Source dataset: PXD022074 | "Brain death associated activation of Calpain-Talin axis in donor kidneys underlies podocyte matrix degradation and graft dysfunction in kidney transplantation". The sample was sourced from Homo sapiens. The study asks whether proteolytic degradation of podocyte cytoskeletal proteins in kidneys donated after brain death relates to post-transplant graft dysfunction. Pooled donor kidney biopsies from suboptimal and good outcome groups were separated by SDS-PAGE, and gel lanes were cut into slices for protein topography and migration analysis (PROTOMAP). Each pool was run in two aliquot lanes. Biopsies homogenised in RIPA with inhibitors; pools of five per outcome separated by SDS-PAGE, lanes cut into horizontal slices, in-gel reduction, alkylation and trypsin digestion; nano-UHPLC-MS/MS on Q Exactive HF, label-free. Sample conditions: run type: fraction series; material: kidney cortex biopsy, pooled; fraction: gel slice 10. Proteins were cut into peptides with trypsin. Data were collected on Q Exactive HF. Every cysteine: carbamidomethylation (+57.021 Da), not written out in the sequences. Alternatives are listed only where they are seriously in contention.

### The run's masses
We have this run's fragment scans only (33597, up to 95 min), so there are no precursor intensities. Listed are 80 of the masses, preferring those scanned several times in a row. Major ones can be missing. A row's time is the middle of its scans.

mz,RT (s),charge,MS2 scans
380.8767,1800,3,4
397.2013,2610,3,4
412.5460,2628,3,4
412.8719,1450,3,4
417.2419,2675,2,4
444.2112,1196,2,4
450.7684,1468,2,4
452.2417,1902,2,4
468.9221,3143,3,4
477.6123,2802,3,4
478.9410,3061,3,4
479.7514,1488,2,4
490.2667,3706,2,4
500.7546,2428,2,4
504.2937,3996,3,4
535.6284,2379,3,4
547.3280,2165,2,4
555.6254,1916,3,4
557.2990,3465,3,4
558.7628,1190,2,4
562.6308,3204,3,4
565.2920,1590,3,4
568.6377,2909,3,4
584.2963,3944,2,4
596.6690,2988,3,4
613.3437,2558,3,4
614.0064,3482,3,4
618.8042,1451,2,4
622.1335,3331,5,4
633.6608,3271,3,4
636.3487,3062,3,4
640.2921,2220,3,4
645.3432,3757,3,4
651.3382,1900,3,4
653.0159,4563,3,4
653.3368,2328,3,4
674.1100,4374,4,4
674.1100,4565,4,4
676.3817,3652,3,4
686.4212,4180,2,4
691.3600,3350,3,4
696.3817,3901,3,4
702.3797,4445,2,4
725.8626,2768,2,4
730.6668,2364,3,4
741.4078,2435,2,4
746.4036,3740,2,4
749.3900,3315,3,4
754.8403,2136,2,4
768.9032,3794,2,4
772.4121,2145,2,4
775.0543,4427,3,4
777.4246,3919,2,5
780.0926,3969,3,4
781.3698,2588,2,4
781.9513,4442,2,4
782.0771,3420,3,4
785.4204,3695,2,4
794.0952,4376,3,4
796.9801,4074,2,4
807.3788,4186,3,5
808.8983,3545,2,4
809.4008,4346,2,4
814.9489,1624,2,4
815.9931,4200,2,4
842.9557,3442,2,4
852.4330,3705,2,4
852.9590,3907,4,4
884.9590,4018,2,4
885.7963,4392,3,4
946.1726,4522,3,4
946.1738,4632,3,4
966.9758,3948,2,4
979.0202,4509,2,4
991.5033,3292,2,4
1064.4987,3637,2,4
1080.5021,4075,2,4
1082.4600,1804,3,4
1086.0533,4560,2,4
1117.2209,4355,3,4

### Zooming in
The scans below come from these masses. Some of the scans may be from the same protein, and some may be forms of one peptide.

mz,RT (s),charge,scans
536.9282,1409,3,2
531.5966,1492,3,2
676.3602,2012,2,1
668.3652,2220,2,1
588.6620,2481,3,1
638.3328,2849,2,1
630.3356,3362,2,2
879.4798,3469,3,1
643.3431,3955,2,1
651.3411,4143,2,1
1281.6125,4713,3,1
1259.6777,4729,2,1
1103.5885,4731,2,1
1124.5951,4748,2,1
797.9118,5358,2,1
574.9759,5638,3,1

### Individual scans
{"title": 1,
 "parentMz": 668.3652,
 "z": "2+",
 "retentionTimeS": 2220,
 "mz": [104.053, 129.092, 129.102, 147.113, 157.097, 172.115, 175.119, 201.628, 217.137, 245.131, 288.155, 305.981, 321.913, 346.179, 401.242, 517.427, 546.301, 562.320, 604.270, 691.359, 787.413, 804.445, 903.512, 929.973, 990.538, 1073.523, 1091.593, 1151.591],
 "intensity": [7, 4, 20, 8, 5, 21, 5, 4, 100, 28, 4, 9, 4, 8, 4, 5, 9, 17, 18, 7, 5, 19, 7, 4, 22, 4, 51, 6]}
Marked peaks: 104.053 = imm(M), 129.102 = y1-H2O, 147.113 = y1, 217.137 = a2, 245.131 = b2, 288.155 = y3-NH3, 346.179 = b3, 546.301 = y10++, 562.320 = y5, 691.359 = y6, 787.413 = y7-NH3, 804.445 = y7, 903.512 = y8, 990.538 = y9, 1091.593 = y10
Candidates:
#1 MITSVLEKEASK | 99%
Protein: Peroxisomal bifunctional enzyme (EHHADH, Q08426)

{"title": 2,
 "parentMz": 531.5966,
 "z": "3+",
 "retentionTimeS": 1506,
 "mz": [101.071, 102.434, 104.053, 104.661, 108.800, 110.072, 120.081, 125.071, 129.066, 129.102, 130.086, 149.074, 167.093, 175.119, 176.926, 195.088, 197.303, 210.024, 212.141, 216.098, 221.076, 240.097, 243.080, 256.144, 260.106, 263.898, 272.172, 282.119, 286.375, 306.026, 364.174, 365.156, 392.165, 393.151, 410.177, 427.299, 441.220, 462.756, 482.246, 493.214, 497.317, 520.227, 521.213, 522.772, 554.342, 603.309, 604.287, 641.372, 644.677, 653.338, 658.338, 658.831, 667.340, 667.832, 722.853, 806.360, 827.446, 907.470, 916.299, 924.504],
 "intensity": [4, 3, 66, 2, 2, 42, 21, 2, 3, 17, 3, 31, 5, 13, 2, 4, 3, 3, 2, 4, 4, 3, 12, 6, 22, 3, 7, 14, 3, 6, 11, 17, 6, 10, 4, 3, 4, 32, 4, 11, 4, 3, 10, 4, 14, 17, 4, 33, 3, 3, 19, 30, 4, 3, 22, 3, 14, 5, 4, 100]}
Marked peaks: 101.071 = imm(Q), 104.053 = imm(M), 110.072 = imm(H), 167.093 = internal GH-CO, 175.119 = y1, 195.088 = internal GH, 216.098 = internal QS, 243.080 = b2-NH3, 260.106 = b2, 272.172 = y2, 282.119 = internal SGH, 410.177 = internal QSGH, 462.756 = y8++, 497.317 = y4, 520.227 = b9++, 522.772 = y9-NH3++, 554.342 = y5, 603.309 = y11++, 641.372 = y6, 653.338 = internal PWSGPK, 658.338 = y12-H2O++, 658.831 = y12-NH3++, 667.340 = y12++, 722.853 = y13-NH3++, 827.446 = y7, 907.470 = y8-NH3, 924.504 = y8
Candidates:
#1 MQQSGHPWSGPKPR | 99%
Protein: Peroxisomal bifunctional enzyme (EHHADH, Q08426)

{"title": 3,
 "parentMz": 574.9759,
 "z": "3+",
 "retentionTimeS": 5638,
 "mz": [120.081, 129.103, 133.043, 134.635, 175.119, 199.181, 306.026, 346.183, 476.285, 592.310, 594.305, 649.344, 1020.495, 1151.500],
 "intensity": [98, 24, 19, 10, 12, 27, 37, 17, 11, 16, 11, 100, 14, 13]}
Marked peaks: 120.081 = imm(F), 133.043 = imm(C(cam)), 175.119 = y1, 346.183 = y3, 592.310 = y5, 649.344 = y6
Candidates:
#1 KIGVVVGNCFGFVGNR | 90%
Protein: Peroxisomal bifunctional enzyme (EHHADH, Q08426)

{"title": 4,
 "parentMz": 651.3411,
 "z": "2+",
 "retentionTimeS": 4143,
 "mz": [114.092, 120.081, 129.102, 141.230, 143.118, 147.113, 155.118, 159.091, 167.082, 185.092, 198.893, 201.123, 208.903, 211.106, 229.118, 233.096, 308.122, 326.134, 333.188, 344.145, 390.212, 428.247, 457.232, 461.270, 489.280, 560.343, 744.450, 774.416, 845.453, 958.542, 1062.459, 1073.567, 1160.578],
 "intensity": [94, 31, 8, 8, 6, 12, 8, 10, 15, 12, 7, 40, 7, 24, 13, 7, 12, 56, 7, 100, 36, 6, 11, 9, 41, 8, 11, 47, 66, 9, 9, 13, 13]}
Marked peaks: 114.092 = a1, 129.102 = y1-H2O, 147.113 = y1, 159.091 = imm(W), 201.123 = a2, 211.106 = b2-H2O, 229.118 = b2, 326.134 = b3-H2O, 333.188 = y2, 344.145 = b3, 390.212 = y3, 457.232 = b4, 489.280 = y4, 774.416 = y7, 845.453 = y8, 958.542 = y9, 1073.567 = y10, 1160.578 = y11
Candidates:
#1 [+42.0106]-VSDLAGLDVGWK | 85%
Protein: Peroxisomal bifunctional enzyme (EHHADH, Q08426)

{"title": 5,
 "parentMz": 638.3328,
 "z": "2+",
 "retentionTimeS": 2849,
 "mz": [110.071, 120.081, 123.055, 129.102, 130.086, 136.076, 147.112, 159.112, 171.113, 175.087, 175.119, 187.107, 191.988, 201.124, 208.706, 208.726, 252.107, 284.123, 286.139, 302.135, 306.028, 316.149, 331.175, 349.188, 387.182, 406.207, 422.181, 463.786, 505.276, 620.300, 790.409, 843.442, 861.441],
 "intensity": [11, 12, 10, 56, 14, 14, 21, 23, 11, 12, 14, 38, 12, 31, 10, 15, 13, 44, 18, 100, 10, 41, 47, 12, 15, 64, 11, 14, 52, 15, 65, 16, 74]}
Marked peaks: 129.102 = y1-H2O, 130.086 = y1-NH3, 147.112 = y1, 159.112 = a2, 171.113 = internal GL, 187.107 = b2, 284.123 = b3-H2O, 286.139 = internal GLD, 302.135 = b3, 316.149 = internal SDL, 331.175 = y2-H2O, 349.188 = y2, 406.207 = y3, 505.276 = y4, 620.300 = y5, 790.409 = y7, 843.442 = y8-H2O, 861.441 = y8
Candidates:
#1 VSDLAGLDVGW[+15.9949]K | 90%
Protein: Peroxisomal bifunctional enzyme (EHHADH, Q08426)

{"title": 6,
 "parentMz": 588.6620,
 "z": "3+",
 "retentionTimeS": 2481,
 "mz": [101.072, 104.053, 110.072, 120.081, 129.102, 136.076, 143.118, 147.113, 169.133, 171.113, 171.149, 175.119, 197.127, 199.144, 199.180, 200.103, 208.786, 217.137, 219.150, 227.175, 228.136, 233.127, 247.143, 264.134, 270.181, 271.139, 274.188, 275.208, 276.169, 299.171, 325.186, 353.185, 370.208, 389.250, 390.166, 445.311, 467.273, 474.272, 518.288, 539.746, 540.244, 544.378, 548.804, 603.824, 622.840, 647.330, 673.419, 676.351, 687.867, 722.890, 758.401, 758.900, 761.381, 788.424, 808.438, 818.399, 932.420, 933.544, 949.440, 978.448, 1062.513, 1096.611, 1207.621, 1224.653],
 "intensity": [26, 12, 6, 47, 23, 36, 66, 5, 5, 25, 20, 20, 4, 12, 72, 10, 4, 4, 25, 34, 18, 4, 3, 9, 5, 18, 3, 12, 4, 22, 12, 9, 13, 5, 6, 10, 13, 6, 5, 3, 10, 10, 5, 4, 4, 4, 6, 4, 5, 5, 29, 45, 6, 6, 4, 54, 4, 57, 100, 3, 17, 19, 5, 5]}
Marked peaks: 101.072 = imm(Q), 129.102 = y1-H2O, 136.076 = imm(Y), 143.118 = a2, 147.113 = y1, 171.113 = b2, 270.181 = internal VGI, 271.139 = internal QAA, 275.208 = y2, 299.171 = b3, 353.185 = b4-NH3, 370.208 = b4, 390.166 = internal PYE, 445.311 = y4, 467.273 = y8++, 544.378 = y5, 548.804 = y9++, 603.824 = y10-H2O++, 673.419 = y6, 788.424 = y14-H2O++, 933.544 = y8, 1096.611 = y9, 1207.621 = y10-NH3, 1224.653 = y10
Candidates:
#1 AVQAAVQYPYEVGIKK | 99%
Protein: Peroxisomal bifunctional enzyme (EHHADH, Q08426)

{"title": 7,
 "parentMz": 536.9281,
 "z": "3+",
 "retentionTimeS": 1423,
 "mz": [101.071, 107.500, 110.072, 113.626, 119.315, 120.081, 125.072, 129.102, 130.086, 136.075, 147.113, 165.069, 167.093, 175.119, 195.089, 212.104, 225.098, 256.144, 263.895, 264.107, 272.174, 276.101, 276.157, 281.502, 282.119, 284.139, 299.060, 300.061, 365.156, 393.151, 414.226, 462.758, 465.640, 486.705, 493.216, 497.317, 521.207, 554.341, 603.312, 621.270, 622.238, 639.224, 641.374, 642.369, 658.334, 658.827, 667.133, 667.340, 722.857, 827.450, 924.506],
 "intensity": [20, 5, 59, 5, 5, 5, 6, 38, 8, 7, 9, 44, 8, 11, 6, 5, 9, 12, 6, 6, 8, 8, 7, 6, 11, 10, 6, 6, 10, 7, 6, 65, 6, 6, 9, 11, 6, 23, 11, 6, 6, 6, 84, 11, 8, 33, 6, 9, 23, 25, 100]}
Compared with scan 2, the neutral mass is about 15.99 Da heavier. Recurring here: that scan's y4, y5, y6, y7, y8, y8++, y11++ and y12++. Moved by the same mass: that scan's b2 to 276.101.
Marked peaks: 101.071 = imm(Q), 110.072 = imm(H), 167.093 = internal GH-CO, 175.119 = y1, 195.089 = internal GH, 212.104 = b2-CH4SO, 256.144 = internal PW-CO, 272.174 = y2, 276.101 = b2, 282.119 = internal SGH, 284.139 = internal PW, 414.226 = y7++, 462.758 = y8++, 497.317 = y4, 554.341 = y5, 603.312 = y11++, 641.374 = y6, 658.334 = y12-H2O++, 658.827 = y12-NH3++, 667.340 = y12++, 722.857 = y13-NH3++, 827.450 = y7, 924.506 = y8
Candidates:
#1 M[+15.9949]QQSGHPWSGPKPR | 99%
Protein: Peroxisomal bifunctional enzyme (EHHADH, Q08426)

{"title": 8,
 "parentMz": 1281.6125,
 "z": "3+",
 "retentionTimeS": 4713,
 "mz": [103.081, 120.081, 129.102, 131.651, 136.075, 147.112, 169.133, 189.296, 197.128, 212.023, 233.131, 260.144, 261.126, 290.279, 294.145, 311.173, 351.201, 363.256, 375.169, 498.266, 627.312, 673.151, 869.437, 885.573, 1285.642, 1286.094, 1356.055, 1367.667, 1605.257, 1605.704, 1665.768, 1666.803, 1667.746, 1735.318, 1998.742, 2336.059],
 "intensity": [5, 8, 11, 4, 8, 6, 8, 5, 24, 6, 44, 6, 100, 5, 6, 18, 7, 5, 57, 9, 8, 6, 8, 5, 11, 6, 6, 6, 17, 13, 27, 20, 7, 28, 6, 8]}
Marked peaks: 120.081 = imm(F), 129.102 = y1-H2O, 136.075 = imm(Y), 147.112 = y1, 197.128 = b2-CH4SO, 233.131 = a2, 261.126 = b2, 311.173 = b3-CH4SO, 351.201 = y3, 375.169 = b3, 498.266 = y4, 627.312 = y5, 869.437 = y7
Candidates:
#1 M[+15.9949]LNPYYNQAYFLLEEGSKPEEVDQVLEEFGFK | 90%
Protein: Peroxisomal bifunctional enzyme (EHHADH, Q08426)

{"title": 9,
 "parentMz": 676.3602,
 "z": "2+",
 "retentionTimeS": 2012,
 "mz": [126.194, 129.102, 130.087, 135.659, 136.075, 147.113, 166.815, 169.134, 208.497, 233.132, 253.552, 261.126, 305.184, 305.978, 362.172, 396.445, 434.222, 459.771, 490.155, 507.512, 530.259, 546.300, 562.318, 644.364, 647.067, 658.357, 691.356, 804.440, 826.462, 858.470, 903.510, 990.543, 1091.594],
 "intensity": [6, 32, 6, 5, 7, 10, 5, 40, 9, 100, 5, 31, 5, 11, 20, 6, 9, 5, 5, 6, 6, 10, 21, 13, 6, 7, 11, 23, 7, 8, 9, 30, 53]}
Relative to scan 1, this peptide measures about 15.99 Da heavier. Recurring here: scan 1's y1, y5, y6, y7, y8, y9, y10 and y10++. Shifted by that mass: that scan's b2 to 261.126, b3 to 362.172.
Marked peaks: 129.102 = y1-H2O, 130.087 = y1-NH3, 147.113 = y1, 233.132 = a2, 261.126 = b2, 305.184 = y3, 362.172 = b3, 434.222 = y4, 530.259 = b5-H2O, 546.300 = y10++, 562.318 = y5, 644.364 = precursor-CH4SO++, 691.356 = y6, 804.440 = y7, 903.510 = y8, 990.543 = y9, 1091.594 = y10
Candidates:
#1 M[+15.9949]ITSVLEKEASK | 99%
Protein: Peroxisomal bifunctional enzyme (EHHADH, Q08426)

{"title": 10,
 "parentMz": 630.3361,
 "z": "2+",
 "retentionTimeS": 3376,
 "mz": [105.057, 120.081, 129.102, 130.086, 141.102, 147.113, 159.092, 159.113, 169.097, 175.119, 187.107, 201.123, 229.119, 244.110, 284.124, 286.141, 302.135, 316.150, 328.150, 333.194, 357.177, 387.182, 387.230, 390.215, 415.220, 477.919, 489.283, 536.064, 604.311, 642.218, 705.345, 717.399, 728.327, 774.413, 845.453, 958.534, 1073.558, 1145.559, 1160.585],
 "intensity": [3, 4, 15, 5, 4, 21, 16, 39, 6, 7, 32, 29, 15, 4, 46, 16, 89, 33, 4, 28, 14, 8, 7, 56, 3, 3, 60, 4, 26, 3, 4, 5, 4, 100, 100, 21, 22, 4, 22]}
Compared with scan 5, this peptide measures about 15.99 Da lighter. Recurring here: scan 5's b2, b3 and y1. Moved by the same mass: that scan's y2 to 333.194, y3 to 390.215, y4 to 489.283, y5 to 604.311, y7 to 774.413.
Marked peaks: 129.102 = y1-H2O, 130.086 = y1-NH3, 147.113 = y1, 159.092 = imm(W), 159.113 = a2, 169.097 = b2-H2O, 187.107 = b2, 201.123 = internal DL-CO, 229.119 = internal DL, 244.110 = internal GW, 284.124 = b3-H2O, 286.141 = internal GLD, 302.135 = b3, 316.150 = internal SDL, 333.194 = y2, 357.177 = internal DLAG, 390.215 = y3, 415.220 = b4, 489.283 = y4, 604.311 = y5, 717.399 = y6, 774.413 = y7, 845.453 = y8, 958.534 = y9, 1073.558 = y10, 1160.585 = y11
Candidates:
#1 VSDLAGLDVGWK | 99%
Protein: Peroxisomal bifunctional enzyme (EHHADH, Q08426)

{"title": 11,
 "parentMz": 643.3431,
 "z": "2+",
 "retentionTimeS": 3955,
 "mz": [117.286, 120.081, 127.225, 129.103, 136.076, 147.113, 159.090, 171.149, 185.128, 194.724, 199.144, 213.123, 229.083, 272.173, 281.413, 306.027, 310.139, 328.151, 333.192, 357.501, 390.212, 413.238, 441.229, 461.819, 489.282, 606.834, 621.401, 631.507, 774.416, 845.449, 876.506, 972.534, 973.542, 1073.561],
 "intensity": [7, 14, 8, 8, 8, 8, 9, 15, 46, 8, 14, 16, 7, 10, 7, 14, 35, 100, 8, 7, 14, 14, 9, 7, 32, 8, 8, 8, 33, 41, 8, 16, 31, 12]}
Compared with scan 10, this peptide measures about 26.01 Da heavier. Recurring here: that scan's y1, y2, y3, y4, y7, y8 and y10. Moved by the same mass: that scan's b2 to 213.123, b3 to 328.151, b4 to 441.229.
Marked peaks: 129.103 = y1-H2O, 147.113 = y1, 159.090 = imm(W), 185.128 = a2, 213.123 = b2, 310.139 = b3-H2O, 328.151 = b3, 333.192 = y2, 390.212 = y3, 413.238 = a4, 441.229 = b4, 489.282 = y4, 774.416 = y7, 845.449 = y8, 1073.561 = y10
Candidates:
#1 [+26.0157]-VSDLAGLDVGWK | 85%
Protein: Peroxisomal bifunctional enzyme (EHHADH, Q08426)

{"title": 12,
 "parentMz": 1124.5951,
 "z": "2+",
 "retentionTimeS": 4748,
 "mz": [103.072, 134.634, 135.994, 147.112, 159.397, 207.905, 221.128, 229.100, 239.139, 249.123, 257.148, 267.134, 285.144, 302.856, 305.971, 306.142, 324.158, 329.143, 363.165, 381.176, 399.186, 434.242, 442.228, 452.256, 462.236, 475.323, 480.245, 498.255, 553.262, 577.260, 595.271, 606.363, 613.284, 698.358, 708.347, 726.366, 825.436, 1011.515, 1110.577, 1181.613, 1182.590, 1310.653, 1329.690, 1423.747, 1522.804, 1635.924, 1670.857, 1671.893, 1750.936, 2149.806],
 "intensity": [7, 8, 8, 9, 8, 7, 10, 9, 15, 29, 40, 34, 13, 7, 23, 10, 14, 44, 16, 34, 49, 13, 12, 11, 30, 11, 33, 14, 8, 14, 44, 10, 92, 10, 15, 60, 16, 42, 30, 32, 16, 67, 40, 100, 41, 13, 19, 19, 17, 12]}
Marked peaks: 147.112 = y1, 257.148 = a2, 267.134 = b2-H2O, 285.144 = b2, 324.158 = b3-H2O, 329.143 = internal GGVD, 381.176 = b4-H2O, 399.186 = b4, 475.323 = y4, 480.245 = b5-H2O, 498.255 = b5, 595.271 = b6-H2O, 606.363 = y5, 613.284 = b6, 708.347 = b7-H2O, 726.366 = b7, 825.436 = b8, 1011.515 = y8, 1110.577 = y9, 1181.613 = y10, 1310.653 = y11, 1423.747 = y12, 1522.804 = y13, 1635.924 = y14, 1750.936 = y15
Candidates:
#1 [+42.0106]-ELGGVDLVIEAVFEEMSLKK | 65%
Protein: Peroxisomal bifunctional enzyme (EHHADH, Q08426), if the peptide is right

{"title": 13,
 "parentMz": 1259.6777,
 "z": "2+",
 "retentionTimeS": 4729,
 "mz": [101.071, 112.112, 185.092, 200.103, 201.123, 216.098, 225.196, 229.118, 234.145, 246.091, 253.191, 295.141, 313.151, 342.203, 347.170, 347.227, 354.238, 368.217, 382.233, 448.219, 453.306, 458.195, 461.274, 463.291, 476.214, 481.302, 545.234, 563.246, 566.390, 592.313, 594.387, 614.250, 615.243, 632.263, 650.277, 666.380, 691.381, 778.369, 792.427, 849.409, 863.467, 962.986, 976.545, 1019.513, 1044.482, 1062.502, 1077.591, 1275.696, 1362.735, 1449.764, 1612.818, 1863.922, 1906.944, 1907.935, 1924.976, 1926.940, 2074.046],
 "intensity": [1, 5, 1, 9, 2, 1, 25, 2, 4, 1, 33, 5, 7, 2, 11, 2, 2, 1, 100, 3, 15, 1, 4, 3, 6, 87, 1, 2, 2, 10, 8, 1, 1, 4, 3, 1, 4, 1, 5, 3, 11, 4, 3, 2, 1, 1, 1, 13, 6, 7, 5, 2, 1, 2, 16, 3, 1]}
Marked peaks: 101.071 = imm(Q), 112.112 = a1, 185.092 = internal PS, 201.123 = internal TV, 216.098 = internal SQ, 225.196 = a2, 229.118 = internal EV, 234.145 = y2, 246.091 = internal MN, 253.191 = b2, 295.141 = internal PSQ-H2O, 313.151 = internal PSQ, 342.203 = internal LEV, 347.227 = y3, 354.238 = a3, 382.233 = b3, 453.306 = a4, 461.274 = y4, 463.291 = b4-H2O, 476.214 = internal PSQY, 481.302 = b4, 563.246 = internal PSQYS, 566.390 = a5, 592.313 = y5, 594.387 = b5, 650.277 = internal PSQYSS, 691.381 = y6, 792.427 = y7, 863.467 = y8, 962.986 = y18++, 976.545 = y9, 1077.591 = y10, 1275.696 = y12, 1362.735 = y13, 1449.764 = y14, 1612.818 = y15, 1906.944 = y18-H2O, 1907.935 = y18-NH3, 1924.976 = y18
Candidates:
#1 [+26.0157]-LLEVIPSQYSSPTTIATVMNLSK | 90%
Protein: Peroxisomal bifunctional enzyme (EHHADH, Q08426)

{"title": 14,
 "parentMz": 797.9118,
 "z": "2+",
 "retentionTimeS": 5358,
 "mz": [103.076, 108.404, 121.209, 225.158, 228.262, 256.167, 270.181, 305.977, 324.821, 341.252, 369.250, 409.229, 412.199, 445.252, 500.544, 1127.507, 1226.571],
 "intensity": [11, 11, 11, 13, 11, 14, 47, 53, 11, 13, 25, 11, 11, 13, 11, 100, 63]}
Marked peaks: 256.167 = internal GVV, 270.181 = b3, 341.252 = a4, 369.250 = b4, 445.252 = y4, 1127.507 = y10, 1226.571 = y11
Candidates:
#1 IGVVVGNCFGFVGNR | 90%
Protein: Peroxisomal bifunctional enzyme (EHHADH, Q08426)

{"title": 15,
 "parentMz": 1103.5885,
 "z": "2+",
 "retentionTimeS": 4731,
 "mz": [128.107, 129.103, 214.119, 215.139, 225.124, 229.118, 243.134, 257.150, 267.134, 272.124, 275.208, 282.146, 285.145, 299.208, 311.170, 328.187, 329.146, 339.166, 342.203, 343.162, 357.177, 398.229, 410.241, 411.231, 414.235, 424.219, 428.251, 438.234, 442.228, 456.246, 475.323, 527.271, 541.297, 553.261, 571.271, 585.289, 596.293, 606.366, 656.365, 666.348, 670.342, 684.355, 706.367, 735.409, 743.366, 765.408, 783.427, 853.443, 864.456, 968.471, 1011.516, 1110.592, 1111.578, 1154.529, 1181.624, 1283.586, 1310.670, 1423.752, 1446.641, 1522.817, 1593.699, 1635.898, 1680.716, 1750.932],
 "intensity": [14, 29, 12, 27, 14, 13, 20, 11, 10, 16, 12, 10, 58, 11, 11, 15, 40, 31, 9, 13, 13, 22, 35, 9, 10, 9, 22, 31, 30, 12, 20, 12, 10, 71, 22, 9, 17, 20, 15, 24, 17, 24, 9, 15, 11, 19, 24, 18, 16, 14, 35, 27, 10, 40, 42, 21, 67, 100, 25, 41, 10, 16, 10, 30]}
Marked peaks: 129.103 = y1-H2O, 214.119 = internal GGV, 215.139 = a2, 225.124 = b2-H2O, 229.118 = internal DL, 243.134 = b2, 272.124 = internal GVD, 275.208 = y2, 282.146 = b3-H2O, 328.187 = internal VDL, 329.146 = internal GGVD, 339.166 = b4-H2O, 342.203 = internal VIE, 357.177 = b4, 428.251 = a5, 438.234 = b5-H2O, 456.246 = b5, 475.323 = y4, 553.261 = b6-H2O, 571.271 = b6, 606.366 = y5, 656.365 = a7, 666.348 = b7-H2O, 684.355 = b7, 735.409 = y6, 765.408 = b8-H2O, 783.427 = b8, 864.456 = y7, 1011.516 = y8, 1110.592 = y9, 1181.624 = y10, 1310.670 = y11, 1423.752 = y12, 1522.817 = y13, 1635.898 = y14, 1750.932 = y15
Candidates:
#1 ELGGVDLVIEAVFEEMSLKK | 99%
Protein: Peroxisomal bifunctional enzyme (EHHADH, Q08426)

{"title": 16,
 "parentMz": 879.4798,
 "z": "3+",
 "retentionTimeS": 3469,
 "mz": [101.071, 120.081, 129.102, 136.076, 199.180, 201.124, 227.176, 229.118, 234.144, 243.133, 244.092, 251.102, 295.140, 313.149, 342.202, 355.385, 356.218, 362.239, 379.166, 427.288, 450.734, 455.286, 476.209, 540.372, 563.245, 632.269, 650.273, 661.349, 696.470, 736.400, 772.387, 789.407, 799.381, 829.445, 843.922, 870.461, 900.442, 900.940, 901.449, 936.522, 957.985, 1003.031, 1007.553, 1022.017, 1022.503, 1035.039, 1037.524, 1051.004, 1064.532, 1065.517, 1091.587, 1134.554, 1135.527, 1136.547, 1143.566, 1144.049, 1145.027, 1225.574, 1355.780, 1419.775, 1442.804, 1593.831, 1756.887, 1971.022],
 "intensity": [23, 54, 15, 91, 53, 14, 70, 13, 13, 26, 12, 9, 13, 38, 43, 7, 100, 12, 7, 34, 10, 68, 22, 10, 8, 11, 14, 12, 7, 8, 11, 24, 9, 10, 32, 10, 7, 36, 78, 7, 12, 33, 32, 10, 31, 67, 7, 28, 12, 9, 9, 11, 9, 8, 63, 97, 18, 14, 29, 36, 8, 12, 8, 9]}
Marked peaks: 101.071 = imm(Q), 129.102 = y1-H2O, 136.076 = imm(Y), 199.180 = a2, 227.176 = b2, 295.140 = internal PSQ-H2O, 313.149 = internal PSQ, 342.202 = internal LEV, 356.218 = b3, 362.239 = y3, 427.288 = a4, 455.286 = b4, 563.245 = internal PSQYS, 736.400 = y6, 870.461 = y16-NH3++, 936.522 = y8, 1003.031 = y19-CH4SO++, 1007.553 = y9, 1035.039 = y19++, 1091.587 = y20++, 1355.780 = y13-CH4SO, 1419.775 = y13, 1593.831 = y15, 1756.887 = y16
Candidates:
#1 LLEVIPSQYSSPTTIATVM[+15.9949]NLSKK | 90%
Protein: Peroxisomal bifunctional enzyme (EHHADH, Q08426)

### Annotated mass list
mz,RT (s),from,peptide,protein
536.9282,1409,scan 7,M[+15.9949]QQSGHPWSGPKPR,EHHADH
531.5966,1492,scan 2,MQQSGHPWSGPKPR,EHHADH
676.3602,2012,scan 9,M[+15.9949]ITSVLEKEASK,EHHADH
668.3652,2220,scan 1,MITSVLEKEASK,EHHADH
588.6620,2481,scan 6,AVQAAVQYPYEVGIKK,EHHADH
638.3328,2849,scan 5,VSDLAGLDVGW[+15.9949]K,EHHADH
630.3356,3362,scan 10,VSDLAGLDVGWK,EHHADH
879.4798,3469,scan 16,LLEVIPSQYSSPTTIATVM[+15.9949]NLSKK,EHHADH
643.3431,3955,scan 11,[+26.0157]-VSDLAGLDVGWK,EHHADH
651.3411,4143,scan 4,[+42.0106]-VSDLAGLDVGWK,EHHADH
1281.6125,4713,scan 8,M[+15.9949]LNPYYNQAYFLLEEGSKPEEVDQVLEEFGFK,EHHADH
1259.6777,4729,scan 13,[+26.0157]-LLEVIPSQYSSPTTIATVMNLSK,EHHADH
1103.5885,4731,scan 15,ELGGVDLVIEAVFEEMSLKK,EHHADH
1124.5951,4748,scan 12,[+42.0106]-ELGGVDLVIEAVFEEMSLKK (uncertain),"EHHADH, if the peptide is right"
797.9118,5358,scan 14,IGVVVGNCFGFVGNR,EHHADH
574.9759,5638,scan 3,KIGVVVGNCFGFVGNR,EHHADH

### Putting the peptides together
- Scans 1, 2, 3, 4, 5, 6, 7, 8, 9, 10, 11, 13, 14, 15 and 16: 10 peptides of Peroxisomal bifunctional enzyme (EHHADH, Q08426). These scans cover residues 236-251, 339-364, 371-390, 442-465, 468-515 and 521-532 of its 723 residues. Scan 12 may belong here too.